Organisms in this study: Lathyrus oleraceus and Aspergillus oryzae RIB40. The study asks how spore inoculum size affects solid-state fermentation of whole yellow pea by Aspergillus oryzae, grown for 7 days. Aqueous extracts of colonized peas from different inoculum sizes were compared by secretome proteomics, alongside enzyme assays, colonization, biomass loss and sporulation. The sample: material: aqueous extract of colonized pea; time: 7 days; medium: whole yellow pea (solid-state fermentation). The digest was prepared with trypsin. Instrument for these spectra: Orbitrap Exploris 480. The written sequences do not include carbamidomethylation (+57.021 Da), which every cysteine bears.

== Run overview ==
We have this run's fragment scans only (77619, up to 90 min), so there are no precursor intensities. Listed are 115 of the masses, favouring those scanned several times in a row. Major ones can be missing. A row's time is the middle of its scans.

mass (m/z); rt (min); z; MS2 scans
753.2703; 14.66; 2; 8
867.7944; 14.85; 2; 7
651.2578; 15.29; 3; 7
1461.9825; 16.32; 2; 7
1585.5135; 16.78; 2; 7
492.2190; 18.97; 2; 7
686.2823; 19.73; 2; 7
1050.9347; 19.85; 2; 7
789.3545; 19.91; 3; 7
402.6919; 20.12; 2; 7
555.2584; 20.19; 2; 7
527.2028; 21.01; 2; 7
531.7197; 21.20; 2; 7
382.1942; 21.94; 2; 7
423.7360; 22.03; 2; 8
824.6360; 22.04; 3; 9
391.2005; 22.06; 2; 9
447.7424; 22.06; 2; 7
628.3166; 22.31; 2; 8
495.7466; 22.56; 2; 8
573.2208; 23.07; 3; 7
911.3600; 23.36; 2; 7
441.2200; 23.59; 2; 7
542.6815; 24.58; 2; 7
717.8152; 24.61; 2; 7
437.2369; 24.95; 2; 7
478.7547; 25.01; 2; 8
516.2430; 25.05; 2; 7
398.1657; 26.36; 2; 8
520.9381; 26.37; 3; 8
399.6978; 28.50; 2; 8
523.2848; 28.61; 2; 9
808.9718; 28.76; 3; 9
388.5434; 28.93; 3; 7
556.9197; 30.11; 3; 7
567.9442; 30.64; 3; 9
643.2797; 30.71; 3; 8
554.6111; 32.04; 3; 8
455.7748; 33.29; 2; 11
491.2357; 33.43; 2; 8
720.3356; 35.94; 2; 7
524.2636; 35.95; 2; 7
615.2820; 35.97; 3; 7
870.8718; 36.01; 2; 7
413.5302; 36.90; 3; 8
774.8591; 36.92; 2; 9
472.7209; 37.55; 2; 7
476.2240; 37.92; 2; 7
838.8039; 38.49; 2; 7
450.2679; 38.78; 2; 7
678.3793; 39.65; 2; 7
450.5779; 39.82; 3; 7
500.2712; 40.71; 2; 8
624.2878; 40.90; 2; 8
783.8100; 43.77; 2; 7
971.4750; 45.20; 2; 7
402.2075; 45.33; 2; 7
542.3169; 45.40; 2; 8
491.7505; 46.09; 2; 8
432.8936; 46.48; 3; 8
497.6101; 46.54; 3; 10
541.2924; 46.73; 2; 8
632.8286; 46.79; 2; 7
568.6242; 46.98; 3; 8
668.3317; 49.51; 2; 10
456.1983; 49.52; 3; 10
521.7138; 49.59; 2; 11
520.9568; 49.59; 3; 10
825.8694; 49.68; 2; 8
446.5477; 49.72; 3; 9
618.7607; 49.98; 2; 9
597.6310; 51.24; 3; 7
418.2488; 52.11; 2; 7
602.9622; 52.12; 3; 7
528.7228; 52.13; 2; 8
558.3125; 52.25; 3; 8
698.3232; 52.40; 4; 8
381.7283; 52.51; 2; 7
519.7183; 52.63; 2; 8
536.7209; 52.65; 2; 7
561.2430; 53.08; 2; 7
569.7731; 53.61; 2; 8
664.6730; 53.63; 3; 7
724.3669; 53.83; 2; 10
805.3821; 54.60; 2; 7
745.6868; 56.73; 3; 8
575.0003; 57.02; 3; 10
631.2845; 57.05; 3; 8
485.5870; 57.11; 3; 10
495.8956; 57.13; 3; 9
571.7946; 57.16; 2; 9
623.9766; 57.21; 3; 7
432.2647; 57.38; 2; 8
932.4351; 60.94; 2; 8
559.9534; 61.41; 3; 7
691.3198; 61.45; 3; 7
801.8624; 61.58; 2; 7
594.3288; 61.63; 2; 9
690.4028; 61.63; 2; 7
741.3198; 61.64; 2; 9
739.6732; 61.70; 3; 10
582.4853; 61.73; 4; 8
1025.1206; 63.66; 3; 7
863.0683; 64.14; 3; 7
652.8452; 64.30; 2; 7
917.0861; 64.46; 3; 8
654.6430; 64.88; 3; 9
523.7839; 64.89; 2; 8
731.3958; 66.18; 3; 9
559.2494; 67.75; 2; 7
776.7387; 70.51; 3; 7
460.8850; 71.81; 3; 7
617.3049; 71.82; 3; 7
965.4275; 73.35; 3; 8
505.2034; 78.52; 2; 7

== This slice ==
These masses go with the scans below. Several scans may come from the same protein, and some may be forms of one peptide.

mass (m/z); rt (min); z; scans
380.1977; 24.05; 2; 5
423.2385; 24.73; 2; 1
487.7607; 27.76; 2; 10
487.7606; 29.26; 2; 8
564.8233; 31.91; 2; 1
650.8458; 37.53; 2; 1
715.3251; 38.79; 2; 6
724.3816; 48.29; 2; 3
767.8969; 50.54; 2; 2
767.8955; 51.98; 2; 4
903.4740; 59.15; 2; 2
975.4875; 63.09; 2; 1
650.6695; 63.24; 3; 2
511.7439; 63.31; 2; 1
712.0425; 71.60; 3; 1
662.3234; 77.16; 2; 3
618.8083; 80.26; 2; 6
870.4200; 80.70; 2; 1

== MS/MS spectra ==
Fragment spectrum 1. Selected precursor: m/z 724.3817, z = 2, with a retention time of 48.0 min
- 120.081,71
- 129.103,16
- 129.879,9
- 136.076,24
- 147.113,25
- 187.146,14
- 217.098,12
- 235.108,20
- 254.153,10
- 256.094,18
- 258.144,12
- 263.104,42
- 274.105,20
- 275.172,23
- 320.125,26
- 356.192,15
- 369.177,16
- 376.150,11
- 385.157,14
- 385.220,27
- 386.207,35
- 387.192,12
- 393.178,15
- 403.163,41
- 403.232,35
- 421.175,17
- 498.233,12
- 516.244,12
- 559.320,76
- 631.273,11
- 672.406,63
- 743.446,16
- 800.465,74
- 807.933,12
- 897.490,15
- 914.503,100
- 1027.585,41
Fragment assignments: y9 914.50 | y5 559.32 | y8 800.47 | imm F 120.08 | y6 672.41 | b2 263.10 | y10 1027.59 | b4-H2O 403.16 | y3-NH3 386.21 | y3 403.23 | y3-H2O 385.22 | b3 320.13 | y1 147.11 | y2 275.17 | a2 235.11 | internal DGT 274.11 | internal DGT-H2O 256.09 | b4 421.18 | y1-H2O 129.10 | y7 743.45 | y9-NH3 897.49 | internal VQQ 356.19 | a4 393.18 | y2-NH3 258.14 | b5-H2O 516.24 | b6-NH3 631.27
Top hit: FDGTLNGALGVQQK
Match probability: 99%

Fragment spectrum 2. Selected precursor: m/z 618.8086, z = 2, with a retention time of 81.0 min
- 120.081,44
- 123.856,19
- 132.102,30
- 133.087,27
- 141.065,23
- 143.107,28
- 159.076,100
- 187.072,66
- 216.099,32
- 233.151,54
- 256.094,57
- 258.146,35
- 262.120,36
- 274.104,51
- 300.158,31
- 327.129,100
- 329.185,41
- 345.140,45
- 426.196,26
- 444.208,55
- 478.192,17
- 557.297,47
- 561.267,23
Fragment assignments: a2 159.08 | b4-H2O 327.13 | b2 187.07 | b3-H2O 256.09 | b5 444.21 | y2 233.15 | b3 274.10 | b6 557.30 | b4 345.14 | imm F 120.08 | y3-H2O 329.19 | internal FN 262.12 | internal SAV 258.15 | internal NT 216.10 | internal LAD 300.16 | y1 132.10 | b5-H2O 426.20 | internal DFNT 478.19
Top hit: DASAVLADFNTL
Match probability: 99%

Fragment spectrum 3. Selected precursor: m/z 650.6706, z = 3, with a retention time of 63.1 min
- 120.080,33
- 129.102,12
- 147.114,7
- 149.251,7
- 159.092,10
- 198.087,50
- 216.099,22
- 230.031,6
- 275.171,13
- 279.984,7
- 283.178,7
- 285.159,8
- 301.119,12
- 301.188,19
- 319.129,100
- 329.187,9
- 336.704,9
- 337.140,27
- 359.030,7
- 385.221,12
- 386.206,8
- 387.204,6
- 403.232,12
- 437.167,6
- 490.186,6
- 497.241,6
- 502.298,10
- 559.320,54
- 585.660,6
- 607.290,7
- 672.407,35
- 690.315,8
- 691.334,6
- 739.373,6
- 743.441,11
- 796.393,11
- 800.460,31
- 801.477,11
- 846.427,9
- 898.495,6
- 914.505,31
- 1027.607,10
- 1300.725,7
Relative to scan 1, this peptide measures about 502.24 Da heavier. The peaks in common include scan 1's y2, y3, y5, y6, y7, y8, y9 and y10.
Fragment assignments: y5 559.32 | b3-H2O 198.09 | y6 672.41 | imm F 120.08 | y9 914.51 | y8 800.46 | b3 216.10 | a4 301.19 | y2 275.17 | y1-H2O 129.10 | y3-H2O 385.22 | y3 403.23 | y7 743.44 | y4 502.30 | y10 1027.61 | y6^2+ 336.70 | b4 329.19 | y3-NH3 386.21 | y1 147.11 | internal SSFD 437.17
Top hit: GSAISSFDGTLNGALGVQQK
Match probability: 99%

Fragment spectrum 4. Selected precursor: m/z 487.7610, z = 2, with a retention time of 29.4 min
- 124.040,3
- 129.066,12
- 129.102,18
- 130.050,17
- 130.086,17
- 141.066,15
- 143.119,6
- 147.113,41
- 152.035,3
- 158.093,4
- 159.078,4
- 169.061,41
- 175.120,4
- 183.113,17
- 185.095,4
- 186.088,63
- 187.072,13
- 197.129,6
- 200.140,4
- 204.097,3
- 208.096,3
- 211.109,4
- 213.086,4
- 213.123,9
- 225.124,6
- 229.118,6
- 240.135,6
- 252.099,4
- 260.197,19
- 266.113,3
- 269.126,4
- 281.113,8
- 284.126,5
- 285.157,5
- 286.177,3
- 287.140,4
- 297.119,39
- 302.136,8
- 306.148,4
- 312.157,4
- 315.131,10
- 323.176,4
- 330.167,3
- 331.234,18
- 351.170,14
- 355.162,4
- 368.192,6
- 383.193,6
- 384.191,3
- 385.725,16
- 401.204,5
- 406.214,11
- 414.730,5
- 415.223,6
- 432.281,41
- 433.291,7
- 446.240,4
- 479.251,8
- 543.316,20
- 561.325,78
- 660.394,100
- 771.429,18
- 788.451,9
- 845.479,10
Fragment assignments: y6 660.39 | y5 561.33 | internal GQ 186.09 | y4 432.28 | y1 147.11 | b2-H2O 169.06 | b3-H2O 297.12 | y5-H2O 543.32 | y2 260.20 | y1-H2O 129.10 | y7-NH3 771.43 | y3 331.23 | y1-NH3 130.09 | y7-H2O^2+ 385.73 | b2 187.07 | b3 315.13 | y8 845.48 | y7 788.45 | prec-NH3^2+ 479.25 | internal ETA 302.14 | internal VE 229.12 | internal VETA 401.20 | internal ETA-H2O 284.13 | internal GQV 285.16 | y8-NH3^2+ 414.73 | internal VE-H2O 211.11 | internal VET-H2O 312.16 | a2 159.08 | internal GQ-CO 158.09 | internal VET 330.17 | internal TAL 286.18
Top hit: EGQVETALK
Match probability: 99%

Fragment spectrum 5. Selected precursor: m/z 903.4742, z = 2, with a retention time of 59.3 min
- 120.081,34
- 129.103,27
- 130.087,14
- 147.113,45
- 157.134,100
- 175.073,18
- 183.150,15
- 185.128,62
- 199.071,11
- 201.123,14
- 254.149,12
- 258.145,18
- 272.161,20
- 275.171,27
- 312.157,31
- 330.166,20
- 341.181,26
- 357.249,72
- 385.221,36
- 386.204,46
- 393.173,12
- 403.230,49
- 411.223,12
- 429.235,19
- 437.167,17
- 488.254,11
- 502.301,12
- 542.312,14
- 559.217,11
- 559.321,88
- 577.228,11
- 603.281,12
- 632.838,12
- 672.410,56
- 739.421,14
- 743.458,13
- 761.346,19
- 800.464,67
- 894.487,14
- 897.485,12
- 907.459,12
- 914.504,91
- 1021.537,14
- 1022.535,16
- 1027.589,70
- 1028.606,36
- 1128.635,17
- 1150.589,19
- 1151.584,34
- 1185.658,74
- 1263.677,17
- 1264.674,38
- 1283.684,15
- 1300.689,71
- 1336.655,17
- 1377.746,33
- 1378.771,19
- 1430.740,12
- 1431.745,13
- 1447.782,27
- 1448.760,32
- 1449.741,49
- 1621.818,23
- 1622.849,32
Relative to scan 3, this peptide measures about 144.06 Da lighter. Shared peaks include scan 3's y2, y3, y4, y5, y6, y8, y9 and y10. Moved by the same mass: that scan's b4 to 185.13 (b2 here).
Fragment assignments: a2 157.13 | y9 914.50 | y5 559.32 | y12 1185.66 | y13 1300.69 | y10 1027.59 | y8 800.46 | b2 185.13 | y6 672.41 | y3 403.23 | y3-NH3 386.20 | y1 147.11 | y3-H2O 385.22 | imm F 120.08 | y1-H2O 129.10 | y2 275.17 | b4-H2O 341.18 | y16 1621.82 | b3 272.16 | b8-H2O 761.35 | y2-NH3 258.15 | internal SS 175.07 | internal SSFD 437.17 | y11 1128.64 | y1-NH3 130.09 | internal IS 201.12 | y14-NH3 isotope 1431.75 | b3-H2O 254.15 | y14-NH3 1430.74 | y9-NH3 897.49 | y4 502.30 | b6-H2O 603.28 | b5-H2O 488.25
Top hit: AISSFDGTLNGALGVQQK
Match probability: 99%

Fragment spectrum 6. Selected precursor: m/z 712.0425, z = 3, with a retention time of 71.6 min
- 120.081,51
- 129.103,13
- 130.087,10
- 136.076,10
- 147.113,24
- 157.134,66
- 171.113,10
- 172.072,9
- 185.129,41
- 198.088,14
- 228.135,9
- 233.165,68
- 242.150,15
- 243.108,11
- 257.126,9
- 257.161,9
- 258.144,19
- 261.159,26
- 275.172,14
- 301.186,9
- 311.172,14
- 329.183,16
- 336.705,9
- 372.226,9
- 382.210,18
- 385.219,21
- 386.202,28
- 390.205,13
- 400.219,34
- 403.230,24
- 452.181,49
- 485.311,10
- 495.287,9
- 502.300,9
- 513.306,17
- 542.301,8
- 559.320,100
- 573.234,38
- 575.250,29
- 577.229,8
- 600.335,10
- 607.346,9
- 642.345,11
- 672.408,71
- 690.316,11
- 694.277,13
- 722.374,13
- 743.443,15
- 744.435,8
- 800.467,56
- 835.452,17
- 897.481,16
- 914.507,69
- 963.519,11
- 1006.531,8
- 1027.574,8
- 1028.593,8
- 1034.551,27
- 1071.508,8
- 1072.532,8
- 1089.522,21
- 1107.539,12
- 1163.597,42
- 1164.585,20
Compared with scan 3, this peptide measures about 184.12 Da heavier. The peaks in common include scan 3's y3, y4, y5, y6, y6^2+, y7, y8 and y9. Moved by the same mass: that scan's b3 to 400.22 (b5 here), b4 to 513.31 (b6 here).
Fragment assignments: y5 559.32 | y6 672.41 | y9 914.51 | a2 157.13 | y8 800.47 | imm F 120.08 | b2 185.13 | b5 400.22 | y3-NH3 386.20 | y1 147.11 | y3 403.23 | b12-H2O 1089.52 | y3-H2O 385.22 | y2-NH3 258.14 | b5-H2O 382.21 | b6 513.31 | b4 329.18 | y9-NH3 897.48 | y7 743.44 | b3 242.15 | b4-H2O 311.17 | y2 275.17 | y1-H2O 129.10 | b12 1107.54 | internal NGA 243.11 | b7 600.34 | internal LG 171.11 | a6 485.31 | y1-NH3 130.09 | internal LN 228.14 | b6-H2O 495.29 | y7^2+ 372.23 | y4 502.30 | internal QQ 257.13 | a4 301.19 | internal NG 172.07 | y2-H2O 257.16 | y6^2+ 336.71 | y5-NH3 542.30
Top hit: ALGSAISSFDGTLNGALGVQQK
Match probability: 99%

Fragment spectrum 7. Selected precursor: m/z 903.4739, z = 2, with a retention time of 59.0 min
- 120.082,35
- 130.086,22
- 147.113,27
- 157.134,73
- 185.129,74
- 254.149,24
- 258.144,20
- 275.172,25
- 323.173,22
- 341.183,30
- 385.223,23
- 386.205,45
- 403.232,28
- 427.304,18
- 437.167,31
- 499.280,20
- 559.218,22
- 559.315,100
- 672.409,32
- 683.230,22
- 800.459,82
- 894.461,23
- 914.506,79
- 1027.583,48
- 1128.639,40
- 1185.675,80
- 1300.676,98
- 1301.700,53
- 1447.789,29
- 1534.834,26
The same precursor as scan 5 and at about the same time. Shared peaks include scan 5's y5, y6, y8, y9, y10, y11, y12 and y13.
Fragment assignments: y5 559.32 | y13 1300.68 | y8 800.46 | y12 1185.68 | y9 914.51 | b2 185.13 | a2 157.13 | y10 1027.58 | y3-NH3 386.21 | y11 1128.64 | imm F 120.08 | y6 672.41 | internal SSFD 437.17 | b4-H2O 341.18 | y3 403.23 | y1 147.11 | y2 275.17 | b3-H2O 254.15 | prec-H2O^2+ 894.46 | y3-H2O 385.22 | y1-NH3 130.09 | y2-NH3 258.14
Top hit: AISSFDGTLNGALGVQQK
Match probability: 99%

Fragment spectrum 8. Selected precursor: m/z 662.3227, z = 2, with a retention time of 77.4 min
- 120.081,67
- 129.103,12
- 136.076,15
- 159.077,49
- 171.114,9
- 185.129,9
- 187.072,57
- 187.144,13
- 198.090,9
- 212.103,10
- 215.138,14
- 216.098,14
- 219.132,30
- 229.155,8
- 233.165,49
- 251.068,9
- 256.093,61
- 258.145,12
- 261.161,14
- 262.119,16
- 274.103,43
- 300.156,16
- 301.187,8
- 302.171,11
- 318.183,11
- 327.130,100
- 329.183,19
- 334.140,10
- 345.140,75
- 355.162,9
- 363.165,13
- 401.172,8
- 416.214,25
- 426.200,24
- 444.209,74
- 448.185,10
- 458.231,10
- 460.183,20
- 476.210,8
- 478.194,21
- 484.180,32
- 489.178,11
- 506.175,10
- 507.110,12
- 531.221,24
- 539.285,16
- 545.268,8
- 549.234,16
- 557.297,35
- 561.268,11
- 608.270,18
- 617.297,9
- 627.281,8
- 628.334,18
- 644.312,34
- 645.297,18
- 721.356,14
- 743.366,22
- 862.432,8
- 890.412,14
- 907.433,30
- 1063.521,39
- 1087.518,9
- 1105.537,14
Relative to scan 2, this peptide measures about 87.03 Da heavier. The peaks in common include scan 2's b2, b3, b4, b5 and b6. Moved by the same mass: that scan's y1 to 219.13 (y2 here).
Fragment assignments: b4-H2O 327.13 | b4 345.14 | b5 444.21 | imm F 120.08 | b3-H2O 256.09 | b2 187.07 | a2 159.08 | b3 274.10 | b6 557.30 | y2 219.13 | y4-H2O 416.21 | b5-H2O 426.20 | b8 743.37 | internal DFNT 478.19 | internal NTL 329.18 | b7 628.33 | internal FN 262.12 | internal LAD 300.16 | b6-H2O 539.29 | b11 1105.54 | b9 890.41 | internal NT 216.10 | internal TL 215.14 | internal FNT 363.17 | internal TL-CO 187.14 | internal SAV 258.15 | y3-H2O 302.17 | internal ADF 334.14 | internal ADFN 448.19 | internal AV 171.11 | internal LA 185.13 | internal NT-H2O 198.09 | b11-H2O 1087.52 | y8-H2O 862.43
Top hit: DASAVLADFNTLS
Match probability: 99%

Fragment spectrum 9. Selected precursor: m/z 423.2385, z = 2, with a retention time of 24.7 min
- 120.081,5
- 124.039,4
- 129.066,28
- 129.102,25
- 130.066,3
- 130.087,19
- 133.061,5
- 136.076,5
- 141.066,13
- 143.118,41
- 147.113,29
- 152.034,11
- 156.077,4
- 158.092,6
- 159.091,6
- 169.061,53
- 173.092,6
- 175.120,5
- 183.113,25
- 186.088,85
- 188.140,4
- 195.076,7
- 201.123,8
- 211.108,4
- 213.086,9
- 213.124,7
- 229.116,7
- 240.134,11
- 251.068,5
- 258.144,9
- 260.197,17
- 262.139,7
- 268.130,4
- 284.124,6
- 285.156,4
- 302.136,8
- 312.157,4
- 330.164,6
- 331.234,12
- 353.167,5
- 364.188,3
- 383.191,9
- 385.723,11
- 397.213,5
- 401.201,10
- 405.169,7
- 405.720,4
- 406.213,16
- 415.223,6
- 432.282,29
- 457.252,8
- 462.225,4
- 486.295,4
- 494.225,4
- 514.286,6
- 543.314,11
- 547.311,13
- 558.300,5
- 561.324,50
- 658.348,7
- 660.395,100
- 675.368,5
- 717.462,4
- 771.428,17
Relative to scan 4, the neutral mass is about 129.05 Da lighter. The peaks in common include scan 4's y1, y2, y3, y4, y5 and y6. Shifted by that mass: that scan's b3 to 186.09 (b2 here).
Fragment assignments: y6 660.40 | b2 186.09 | b2-NH3 169.06 | y5 561.32 | y4 432.28 | y1 147.11 | y1-H2O 129.10 | y1-NH3 130.09 | y7-NH3 771.43 | y2 260.20 | y3 331.23 | y7-H2O^2+ 385.72 | y5-H2O 543.31 | internal VETA 401.20 | internal ETA 302.14 | internal TA 173.09 | internal ETA-H2O 284.12 | a2 158.09 | internal VET 330.16 | internal VET-H2O 312.16 | b3-NH3 268.13 | b3 285.16
Top hit: GQVETALK
Match probability: 99%

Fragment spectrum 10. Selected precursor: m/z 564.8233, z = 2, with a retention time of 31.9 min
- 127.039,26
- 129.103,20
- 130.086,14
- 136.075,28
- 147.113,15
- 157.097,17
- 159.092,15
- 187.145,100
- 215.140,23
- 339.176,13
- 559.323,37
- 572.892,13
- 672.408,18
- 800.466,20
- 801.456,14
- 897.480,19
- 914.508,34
Compared with scan 1, this peptide measures about 319.12 Da lighter. Recurring here: scan 1's y1, y5, y6, y8 and y9.
Fragment assignments: a2 187.15 | y5 559.32 | y9 914.51 | b2 215.14 | y1-H2O 129.10 | y8 800.47 | y9-NH3 897.48 | y6 672.41 | internal GV 157.10 | y1 147.11 | y1-NH3 130.09
Top hit: TLNGALGVQQK
Match probability: 99%

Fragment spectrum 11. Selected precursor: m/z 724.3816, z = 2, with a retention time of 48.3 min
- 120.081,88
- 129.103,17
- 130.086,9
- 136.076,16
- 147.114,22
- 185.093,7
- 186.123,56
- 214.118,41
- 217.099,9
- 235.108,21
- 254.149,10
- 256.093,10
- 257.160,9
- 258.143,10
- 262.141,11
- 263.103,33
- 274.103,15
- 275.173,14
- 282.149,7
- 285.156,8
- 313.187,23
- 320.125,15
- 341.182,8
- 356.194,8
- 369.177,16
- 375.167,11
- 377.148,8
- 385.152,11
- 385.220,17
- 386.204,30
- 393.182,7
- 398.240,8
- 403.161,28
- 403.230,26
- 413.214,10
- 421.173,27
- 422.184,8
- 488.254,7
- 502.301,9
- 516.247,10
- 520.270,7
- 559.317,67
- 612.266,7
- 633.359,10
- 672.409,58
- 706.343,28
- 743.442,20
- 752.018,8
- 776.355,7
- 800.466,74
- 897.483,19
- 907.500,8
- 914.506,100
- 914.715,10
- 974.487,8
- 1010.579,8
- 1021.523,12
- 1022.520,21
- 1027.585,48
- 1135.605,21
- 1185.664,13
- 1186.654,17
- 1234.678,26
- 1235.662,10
The same precursor as scan 1 and at about the same time. Shared peaks include scan 1's y2, y3, y5, y6, y7, y8, y9 and y10.
Fragment assignments: y9 914.51 | imm F 120.08 | y8 800.47 | y5 559.32 | y6 672.41 | y10 1027.59 | b2 263.10 | y3-NH3 386.20 | b4-H2O 403.16 | b4 421.17 | y3 403.23 | y1 147.11 | a2 235.11 | y7 743.44 | y9-NH3 897.48 | y1-H2O 129.10 | y3-H2O 385.22 | b3 320.13 | internal DGT 274.10 | y2 275.17 | y12 1185.66 | b5-H2O 516.25 | internal DGT-H2O 256.09 | y2-NH3 258.14 | internal GVQQ 413.21 | y1-NH3 130.09 | y4 502.30 | y2-H2O 257.16 | y10-NH3 1010.58 | internal LGVQ 398.24 | internal LNG 285.16 | internal VQQ 356.19 | b8 776.36
Top hit: FDGTLNGALGVQQK
Match probability: 99%

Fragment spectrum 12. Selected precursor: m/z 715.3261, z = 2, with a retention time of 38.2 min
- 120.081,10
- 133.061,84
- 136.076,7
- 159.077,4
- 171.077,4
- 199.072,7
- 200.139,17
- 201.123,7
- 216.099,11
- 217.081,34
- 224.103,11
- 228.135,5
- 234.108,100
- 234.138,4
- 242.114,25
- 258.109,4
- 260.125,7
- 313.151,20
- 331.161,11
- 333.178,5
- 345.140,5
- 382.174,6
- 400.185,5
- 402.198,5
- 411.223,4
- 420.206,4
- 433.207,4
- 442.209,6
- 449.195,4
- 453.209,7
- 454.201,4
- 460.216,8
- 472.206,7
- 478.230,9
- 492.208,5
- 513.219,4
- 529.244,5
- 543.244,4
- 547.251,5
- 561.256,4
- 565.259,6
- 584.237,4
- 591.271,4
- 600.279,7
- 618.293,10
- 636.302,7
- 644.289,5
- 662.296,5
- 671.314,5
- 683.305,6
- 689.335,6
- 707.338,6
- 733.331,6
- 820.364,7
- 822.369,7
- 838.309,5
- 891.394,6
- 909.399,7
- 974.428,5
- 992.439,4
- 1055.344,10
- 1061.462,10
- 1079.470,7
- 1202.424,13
Fragment assignments: y2 234.11 | y1 133.06 | y2-NH3 217.08 | b3-H2O 242.11 | b4-H2O 313.15 | b4 331.16 | y2-H2O 216.10 | b7-H2O 618.29 | imm F 120.08 | b5 478.23 | b5-H2O 460.22 | b3 260.13 | internal VT 201.12 | b12-H2O 1079.47 | b10 909.40 | b7 636.30 | b9 822.37 | b10-H2O 891.39 | b8 707.34 | b8-H2O 689.34 | b6 565.26 | y3 333.18 | b6-H2O 547.25 | internal SAAD 345.14 | y4-H2O 402.20 | b11-H2O 992.44 | internal AAD 258.11 | b2 159.08 | y6-NH3 591.27 | y4 420.21
Top hit: ASTAFSAADSTSVTN
Match probability: 99%

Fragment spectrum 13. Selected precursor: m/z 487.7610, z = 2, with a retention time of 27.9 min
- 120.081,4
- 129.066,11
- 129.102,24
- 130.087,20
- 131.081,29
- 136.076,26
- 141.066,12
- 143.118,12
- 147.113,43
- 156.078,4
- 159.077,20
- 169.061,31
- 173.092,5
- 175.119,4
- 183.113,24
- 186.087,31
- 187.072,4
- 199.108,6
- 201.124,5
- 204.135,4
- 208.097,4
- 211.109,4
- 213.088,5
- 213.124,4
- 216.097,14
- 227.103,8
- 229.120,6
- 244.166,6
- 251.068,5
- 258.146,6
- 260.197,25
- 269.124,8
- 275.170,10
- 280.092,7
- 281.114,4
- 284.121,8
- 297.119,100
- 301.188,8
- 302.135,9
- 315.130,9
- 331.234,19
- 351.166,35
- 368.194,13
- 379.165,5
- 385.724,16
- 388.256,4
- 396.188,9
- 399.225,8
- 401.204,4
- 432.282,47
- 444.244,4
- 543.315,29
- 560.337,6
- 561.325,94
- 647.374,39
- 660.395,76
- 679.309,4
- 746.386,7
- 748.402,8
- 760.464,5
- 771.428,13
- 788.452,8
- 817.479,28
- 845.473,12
Same precursor as scan 4. Recurring here: scan 4's y1, y2, y3, y4, y5, y6, y7 and y8.
Fragment assignments: b3-H2O 297.12 | y5 561.33 | y6 660.40 | y4 432.28 | y1 147.11 | b2-H2O 169.06 | internal GQ 186.09 | y5-H2O 543.32 | y2 260.20 | y1-H2O 129.10 | y1-NH3 130.09 | a2 159.08 | y3 331.23 | y7-H2O^2+ 385.72 | y7-NH3 771.43 | y8 845.47 | internal ETA 302.14 | b4-H2O 396.19 | b3 315.13 | y7 788.45 | internal VE 229.12 | internal VE-CO 201.12 | internal TA 173.09 | internal VE-H2O 211.11 | b2 187.07 | internal VETA 401.20
Top hit: EGQVETALK
Match probability: 99%

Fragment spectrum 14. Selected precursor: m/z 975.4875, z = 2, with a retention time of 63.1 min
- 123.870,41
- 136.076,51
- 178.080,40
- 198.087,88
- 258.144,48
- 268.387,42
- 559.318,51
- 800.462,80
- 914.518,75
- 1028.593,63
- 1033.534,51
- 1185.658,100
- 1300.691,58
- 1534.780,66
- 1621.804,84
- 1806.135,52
The same neutral mass as scan 3, in a different charge state and at about the same time. The peaks in common include scan 3's y5, y8 and y9.
Fragment assignments: y12 1185.66 | b3-H2O 198.09 | y16 1621.80 | y8 800.46 | y9 914.52 | y15 1534.78 | y13 1300.69 | y5 559.32 | y2-NH3 258.14
Top hit: GSAISSFDGTLNGALGVQQK
Match probability: 90%

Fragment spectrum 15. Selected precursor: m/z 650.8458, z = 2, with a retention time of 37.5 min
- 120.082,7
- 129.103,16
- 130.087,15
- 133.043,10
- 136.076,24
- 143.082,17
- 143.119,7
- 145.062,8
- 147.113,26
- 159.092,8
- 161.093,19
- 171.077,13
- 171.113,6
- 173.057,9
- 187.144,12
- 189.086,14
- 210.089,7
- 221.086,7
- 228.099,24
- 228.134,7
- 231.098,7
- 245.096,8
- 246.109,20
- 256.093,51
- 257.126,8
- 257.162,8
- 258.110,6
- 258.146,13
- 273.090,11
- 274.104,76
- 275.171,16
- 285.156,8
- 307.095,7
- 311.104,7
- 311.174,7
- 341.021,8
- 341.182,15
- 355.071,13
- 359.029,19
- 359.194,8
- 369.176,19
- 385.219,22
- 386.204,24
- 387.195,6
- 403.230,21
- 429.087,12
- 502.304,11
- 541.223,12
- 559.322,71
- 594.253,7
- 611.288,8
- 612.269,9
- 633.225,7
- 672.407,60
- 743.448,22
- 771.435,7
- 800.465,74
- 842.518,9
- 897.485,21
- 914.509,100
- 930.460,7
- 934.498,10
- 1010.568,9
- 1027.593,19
Compared with scan 11, this peptide measures about 147.07 Da lighter. Recurring here: scan 11's y3, y4, y5, y6, y7, y8, y9 and y10. Moved by the same mass: that scan's b3 to 173.06 (b2 here), b4 to 274.10 (b3 here).
Fragment assignments: y9 914.51 | b3 274.10 | y8 800.47 | y5 559.32 | y6 672.41 | b3-H2O 256.09 | y1 147.11 | y3-NH3 386.20 | y3-H2O 385.22 | y7 743.45 | y9-NH3 897.49 | y3 403.23 | a3 246.11 | b4-H2O 369.18 | y10 1027.59 | y1-H2O 129.10 | y2 275.17 | y1-NH3 130.09 | y2-NH3 258.15 | b6-NH3 541.22 | y4 502.30 | b7-NH3 612.27 | y10-NH3 1010.57 | b2 173.06 | y2-H2O 257.16 | a4 359.19 | b7-H2O 611.29 | internal LNG 285.16 | a2 145.06 | internal QQ 257.13 | internal LG-CO 143.12 | internal LN 228.13 | internal LG 171.11 | b4 387.20
Top hit: DGTLNGALGVQQK
Match probability: 99%

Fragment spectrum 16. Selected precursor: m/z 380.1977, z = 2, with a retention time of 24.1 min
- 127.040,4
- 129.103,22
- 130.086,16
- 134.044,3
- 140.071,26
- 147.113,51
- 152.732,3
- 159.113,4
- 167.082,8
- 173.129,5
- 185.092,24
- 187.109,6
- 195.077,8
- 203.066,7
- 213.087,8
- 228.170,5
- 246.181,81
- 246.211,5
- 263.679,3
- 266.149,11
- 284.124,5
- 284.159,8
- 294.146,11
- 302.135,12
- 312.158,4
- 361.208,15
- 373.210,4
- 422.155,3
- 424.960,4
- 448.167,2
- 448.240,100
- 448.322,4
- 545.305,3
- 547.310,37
Fragment assignments: y4 448.24 | y2 246.18 | y1 147.11 | y5 547.31 | a2 185.09 | y1-H2O 129.10 | y1-NH3 130.09 | y3 361.21 | internal VSD 302.14 | b3-H2O 294.15 | b2 213.09 | b2-H2O 195.08 | a3 284.16 | internal SD 203.07 | internal VS 187.11 | internal VSD-H2O 284.12 | y2-H2O 228.17 | b3 312.16 | internal VS-CO 159.11
Top hit: (pyro)-QTVSDVK
Match probability: 99%

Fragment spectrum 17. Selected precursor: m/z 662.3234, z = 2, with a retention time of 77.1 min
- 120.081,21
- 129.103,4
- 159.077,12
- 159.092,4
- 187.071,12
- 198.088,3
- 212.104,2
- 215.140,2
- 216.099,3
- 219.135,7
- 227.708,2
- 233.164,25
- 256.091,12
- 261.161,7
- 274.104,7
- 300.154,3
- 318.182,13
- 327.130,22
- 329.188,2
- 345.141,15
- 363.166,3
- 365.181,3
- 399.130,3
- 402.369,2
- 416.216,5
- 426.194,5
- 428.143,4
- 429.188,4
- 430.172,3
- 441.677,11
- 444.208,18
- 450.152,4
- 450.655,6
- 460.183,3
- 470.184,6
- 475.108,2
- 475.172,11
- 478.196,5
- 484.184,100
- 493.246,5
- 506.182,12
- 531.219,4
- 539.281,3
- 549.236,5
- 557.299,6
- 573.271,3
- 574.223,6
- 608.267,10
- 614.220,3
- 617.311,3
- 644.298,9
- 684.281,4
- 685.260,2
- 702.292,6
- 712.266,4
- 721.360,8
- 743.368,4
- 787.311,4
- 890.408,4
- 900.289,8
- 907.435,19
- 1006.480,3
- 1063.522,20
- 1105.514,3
The same precursor as scan 8 and at about the same time. Shared peaks include that scan's b2, b3, b4, b5, b6, b8, b11 and y2.
Fragment assignments: b4-H2O 327.13 | imm F 120.08 | b5 444.21 | b4 345.14 | a2 159.08 | b3-H2O 256.09 | b2 187.07 | y2 219.14 | b3 274.10 | b6 557.30 | y4-H2O 416.22 | internal DFNT 478.20 | b5-H2O 426.19 | b8 743.37 | b11 1105.51 | internal LAD 300.15 | internal FNT 363.17 | b6-H2O 539.28
Top hit: DASAVLADFNTLS
Match probability: 99%

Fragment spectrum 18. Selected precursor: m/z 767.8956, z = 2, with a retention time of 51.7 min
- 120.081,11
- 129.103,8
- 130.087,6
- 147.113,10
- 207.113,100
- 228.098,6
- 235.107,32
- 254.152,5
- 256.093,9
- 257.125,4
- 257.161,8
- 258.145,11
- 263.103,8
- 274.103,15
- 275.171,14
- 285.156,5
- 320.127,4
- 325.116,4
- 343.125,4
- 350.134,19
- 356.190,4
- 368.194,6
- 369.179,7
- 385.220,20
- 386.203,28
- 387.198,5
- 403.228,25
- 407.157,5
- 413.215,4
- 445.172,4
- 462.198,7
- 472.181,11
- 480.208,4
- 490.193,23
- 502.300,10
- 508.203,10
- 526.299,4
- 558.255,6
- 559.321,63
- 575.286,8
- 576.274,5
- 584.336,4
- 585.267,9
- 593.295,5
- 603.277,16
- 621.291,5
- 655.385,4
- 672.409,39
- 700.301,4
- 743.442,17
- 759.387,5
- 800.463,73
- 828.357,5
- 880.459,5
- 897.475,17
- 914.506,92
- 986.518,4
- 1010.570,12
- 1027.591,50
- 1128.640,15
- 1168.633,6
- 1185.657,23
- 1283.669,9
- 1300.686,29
Relative to scan 1, this peptide measures about 87.03 Da heavier. Shared peaks include scan 1's y2, y3, y5, y6, y7, y8, y9 and y10. Moved by the same mass: scan 1's b2 to 350.13 (b3 here), b3 to 407.16 (b4 here), b4 to 508.20 (b5 here).
Fragment assignments: a2 207.11 | y9 914.51 | y8 800.46 | y5 559.32 | y10 1027.59 | y6 672.41 | b2 235.11 | y13 1300.69 | y3-NH3 386.20 | y3 403.23 | b5-H2O 490.19 | y12 1185.66 | y3-H2O 385.22 | b3 350.13 | y9-NH3 897.48 | y7 743.44 | b6-H2O 603.28 | y11 1128.64 | internal DGT 274.10 | y2 275.17 | y10-NH3 1010.57 | imm F 120.08 | y2-NH3 258.15 | y4 502.30 | y1 147.11 | b5 508.20 | y13-NH3 1283.67 | internal DGT-H2O 256.09 | y1-H2O 129.10 | y2-H2O 257.16 | internal FD 263.10 | y1-NH3 130.09 | y12-NH3 1168.63 | a6 593.30 | b6 621.29 | internal LNG 285.16 | b4 407.16 | prec-NH3^2+ 759.39 | internal QQ 257.13 | internal FDG 320.13 | a5 480.21 | y6-NH3 655.39 | internal GVQQ 413.22
Top hit: SFDGTLNGALGVQQK
Match probability: 99%

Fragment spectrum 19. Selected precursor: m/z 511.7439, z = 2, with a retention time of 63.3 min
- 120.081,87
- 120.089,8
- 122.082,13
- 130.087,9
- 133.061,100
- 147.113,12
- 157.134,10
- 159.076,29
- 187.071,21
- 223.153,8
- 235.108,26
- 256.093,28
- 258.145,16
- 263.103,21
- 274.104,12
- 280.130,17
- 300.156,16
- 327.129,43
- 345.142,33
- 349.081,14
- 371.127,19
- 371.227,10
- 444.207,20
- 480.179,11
Compared with scan 2, the neutral mass is about 214.13 Da lighter. Recurring here: that scan's b2, b3, b4 and b5.
Fragment assignments: y1 133.06 | imm F 120.08 | b4-H2O 327.13 | b4 345.14 | a2 159.08 | b3-H2O 256.09 | b2 187.07 | y2-NH3 263.10 | b5 444.21 | y2 280.13 | internal SAV 258.15 | internal LAD 300.16 | b3 274.10 | internal SAVL 371.23
Top hit: DASAVLADFN
Match probability: 99%

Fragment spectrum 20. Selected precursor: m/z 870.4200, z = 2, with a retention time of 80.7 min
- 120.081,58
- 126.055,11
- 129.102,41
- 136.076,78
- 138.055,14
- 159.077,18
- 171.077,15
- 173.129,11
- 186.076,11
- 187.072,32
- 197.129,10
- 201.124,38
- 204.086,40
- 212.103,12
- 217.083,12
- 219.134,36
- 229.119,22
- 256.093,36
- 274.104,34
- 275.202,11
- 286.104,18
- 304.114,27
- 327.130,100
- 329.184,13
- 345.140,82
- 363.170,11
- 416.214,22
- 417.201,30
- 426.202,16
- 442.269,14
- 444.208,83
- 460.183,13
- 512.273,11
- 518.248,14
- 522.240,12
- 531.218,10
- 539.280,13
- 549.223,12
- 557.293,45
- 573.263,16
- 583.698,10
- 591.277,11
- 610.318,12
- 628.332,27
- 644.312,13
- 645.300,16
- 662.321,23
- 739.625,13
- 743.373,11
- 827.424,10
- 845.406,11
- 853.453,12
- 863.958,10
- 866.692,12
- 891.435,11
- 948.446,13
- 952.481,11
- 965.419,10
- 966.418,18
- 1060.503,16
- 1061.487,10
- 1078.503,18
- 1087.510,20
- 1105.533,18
Against scan 17, the neutral mass is about 416.19 Da heavier. Shared peaks include that scan's b2, b3, b4, b5, b6, b11 and y2.
Fragment assignments: b4-H2O 327.13 | b5 444.21 | b4 345.14 | imm F 120.08 | b6 557.29 | y2-H2O 201.12 | b3-H2O 256.09 | y2 219.13 | b3 274.10 | b2 187.07 | y4-H2O 417.20 | internal STD 304.11 | b7 628.33 | a5 416.21 | internal DL 229.12 | b11-H2O 1087.51 | internal STD-H2O 286.10 | a2 159.08 | b11 1105.53 | b5-H2O 426.20 | internal NTL 329.18 | b6-H2O 539.28 | y5 522.24 | b7-H2O 610.32 | internal TD 217.08 | internal FNT 363.17
Top hit: DASAVLADFNTLSTDLS
Match probability: 99%

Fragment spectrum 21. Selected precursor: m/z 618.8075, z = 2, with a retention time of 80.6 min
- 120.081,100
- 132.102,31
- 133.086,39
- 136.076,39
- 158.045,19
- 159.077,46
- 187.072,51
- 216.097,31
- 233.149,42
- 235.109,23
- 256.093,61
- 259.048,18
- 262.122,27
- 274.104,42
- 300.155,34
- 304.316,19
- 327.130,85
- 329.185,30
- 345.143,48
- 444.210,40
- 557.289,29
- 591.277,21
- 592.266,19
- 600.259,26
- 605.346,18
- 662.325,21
Same precursor as scan 2 and at about the same time. Shared peaks include scan 2's b2, b3, b4, b5, b6, y1 and y2.
Fragment assignments: imm F 120.08 | b4-H2O 327.13 | b3-H2O 256.09 | b2 187.07 | b4 345.14 | a2 159.08 | y2 233.15 | b3 274.10 | b5 444.21 | internal LAD 300.16 | internal NT 216.10 | y1 132.10 | y3-H2O 329.19 | b6 557.29 | y6-H2O 662.33 | y5-H2O 591.28 | y5-NH3 592.27
Top hit: DASAVLADFNTL
Match probability: 99%

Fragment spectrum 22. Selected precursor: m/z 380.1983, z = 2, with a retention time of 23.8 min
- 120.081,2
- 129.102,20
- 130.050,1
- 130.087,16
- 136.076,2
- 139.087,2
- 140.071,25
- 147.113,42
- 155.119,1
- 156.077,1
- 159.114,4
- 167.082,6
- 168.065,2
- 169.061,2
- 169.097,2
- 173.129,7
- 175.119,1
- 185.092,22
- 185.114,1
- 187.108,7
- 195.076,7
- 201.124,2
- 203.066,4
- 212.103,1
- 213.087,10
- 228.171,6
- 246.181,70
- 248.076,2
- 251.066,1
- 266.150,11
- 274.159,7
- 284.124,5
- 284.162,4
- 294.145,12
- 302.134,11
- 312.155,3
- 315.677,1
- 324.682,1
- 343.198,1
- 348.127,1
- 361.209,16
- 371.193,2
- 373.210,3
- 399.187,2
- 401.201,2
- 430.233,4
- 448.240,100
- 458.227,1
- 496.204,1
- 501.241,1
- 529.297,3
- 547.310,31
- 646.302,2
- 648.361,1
Same precursor as scan 16 and at about the same time. Recurring here: that scan's b2, b3, y1, y2, y3, y4 and y5.
Fragment assignments: y4 448.24 | y2 246.18 | y1 147.11 | y5 547.31 | a2 185.09 | y1-H2O 129.10 | y3 361.21 | y1-NH3 130.09 | b3-H2O 294.15 | internal VSD 302.13 | b2 213.09 | internal VS 187.11 | y5^2+ 274.16 | internal TV-CO 173.13 | b2-H2O 195.08 | y2-H2O 228.17 | internal VSD-H2O 284.12 | internal SD 203.07 | y4-H2O 430.23 | a3 284.16 | internal VS-CO 159.11 | b3 312.16 | y5-H2O 529.30 | internal VSDV 401.20 | b4 399.19 | internal TV 201.12 | prec-H2O^2+ 371.19 | internal VS-H2O 169.10 | b5-H2O 496.20 | y3-H2O 343.20 | y6 648.36 | y6^2+ 324.68 | y6-H2O^2+ 315.68
Top hit: (pyro)-QTVSDVK
Match probability: 99%

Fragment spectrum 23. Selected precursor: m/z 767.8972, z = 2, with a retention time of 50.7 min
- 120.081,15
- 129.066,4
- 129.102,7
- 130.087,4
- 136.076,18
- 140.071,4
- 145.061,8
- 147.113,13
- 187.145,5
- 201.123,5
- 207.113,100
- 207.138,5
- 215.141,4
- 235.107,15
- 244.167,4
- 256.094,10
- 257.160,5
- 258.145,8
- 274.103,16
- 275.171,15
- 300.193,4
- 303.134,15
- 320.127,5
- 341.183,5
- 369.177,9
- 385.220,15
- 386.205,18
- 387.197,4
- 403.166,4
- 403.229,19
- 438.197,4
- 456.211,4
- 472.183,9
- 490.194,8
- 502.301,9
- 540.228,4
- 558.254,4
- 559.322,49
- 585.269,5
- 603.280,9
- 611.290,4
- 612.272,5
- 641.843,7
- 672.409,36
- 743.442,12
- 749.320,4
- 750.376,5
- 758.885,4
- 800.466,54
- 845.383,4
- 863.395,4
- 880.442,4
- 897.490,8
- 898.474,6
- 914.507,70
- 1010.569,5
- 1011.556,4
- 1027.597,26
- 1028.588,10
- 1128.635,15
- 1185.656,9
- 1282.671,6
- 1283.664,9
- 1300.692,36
Same precursor as scan 18. The peaks in common include scan 18's y6, y7, y8, y9, y10, y11, y12 and y13.
Fragment assignments: a2 207.11 | y9 914.51 | y8 800.47 | y5 559.32 | y6 672.41 | y13 1300.69 | y10 1027.60 | y3 403.23 | y3-NH3 386.21 | internal DGT 274.10 | y3-H2O 385.22 | b2 235.11 | imm F 120.08 | y11 1128.64 | y2 275.17 | y1 147.11 | y7 743.44 | internal DGT-H2O 256.09 | y4 502.30 | y12 1185.66 | b6-H2O 603.28 | y13-NH3 1283.66 | y2-NH3 258.15 | b5-H2O 490.19 | y9-NH3 897.49 | y13-H2O^2+ 641.84 | y1-H2O 129.10 | y13-H2O 1282.67 | y2-H2O 257.16 | y10-NH3 1010.57 | internal FDG 320.13 | internal TL-CO 187.15 | prec-H2O^2+ 758.89 | y1-NH3 130.09 | internal GA 129.07 | internal TL 215.14 | b9-H2O 845.38 | b9 863.40
Top hit: SFDGTLNGALGVQQK
Match probability: 99%

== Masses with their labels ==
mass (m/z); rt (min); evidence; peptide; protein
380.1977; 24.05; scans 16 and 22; (pyro)-QTVSDVK; Cell wall mannoprotein 1 (Q2UGK8)
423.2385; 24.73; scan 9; GQVETALK; Cell wall mannoprotein 1 (Q2UGK8)
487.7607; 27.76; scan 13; EGQVETALK; Cell wall mannoprotein 1 (Q2UGK8)
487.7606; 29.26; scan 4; EGQVETALK; Cell wall mannoprotein 1 (Q2UGK8)
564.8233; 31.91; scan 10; TLNGALGVQQK; Cell wall mannoprotein 1 (Q2UGK8)
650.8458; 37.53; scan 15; DGTLNGALGVQQK; Cell wall mannoprotein 1 (Q2UGK8)
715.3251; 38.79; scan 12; ASTAFSAADSTSVTN; Cell wall mannoprotein 1 (Q2UGK8)
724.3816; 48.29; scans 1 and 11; FDGTLNGALGVQQK; Cell wall mannoprotein 1 (Q2UGK8)
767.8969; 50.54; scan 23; SFDGTLNGALGVQQK; Cell wall mannoprotein 1 (Q2UGK8)
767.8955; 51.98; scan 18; SFDGTLNGALGVQQK; Cell wall mannoprotein 1 (Q2UGK8)
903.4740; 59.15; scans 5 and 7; AISSFDGTLNGALGVQQK; Cell wall mannoprotein 1 (Q2UGK8)
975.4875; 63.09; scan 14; GSAISSFDGTLNGALGVQQK; Cell wall mannoprotein 1 (Q2UGK8)
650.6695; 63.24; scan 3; GSAISSFDGTLNGALGVQQK; Cell wall mannoprotein 1 (Q2UGK8)
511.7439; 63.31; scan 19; DASAVLADFN; Cell wall mannoprotein 1 (Q2UGK8)
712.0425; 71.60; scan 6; ALGSAISSFDGTLNGALGVQQK; Cell wall mannoprotein 1 (Q2UGK8)
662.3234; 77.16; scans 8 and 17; DASAVLADFNTLS; Cell wall mannoprotein 1 (Q2UGK8)
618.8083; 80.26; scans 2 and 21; DASAVLADFNTL; Cell wall mannoprotein 1 (Q2UGK8)
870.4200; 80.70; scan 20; DASAVLADFNTLSTDLS; Cell wall mannoprotein 1 (Q2UGK8)

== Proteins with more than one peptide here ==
- Scans 1, 2, 3, 4, 5, 6, 7, 8, 9, 10, 11, 12, 13, 14, 15, 16, 17, 18, 19, 20, 21, 22 and 23: 15 peptides of Cell wall mannoprotein 1 (AO090023000804, Q2UGK8). These scans cover residues 77-146 of its 227 residues.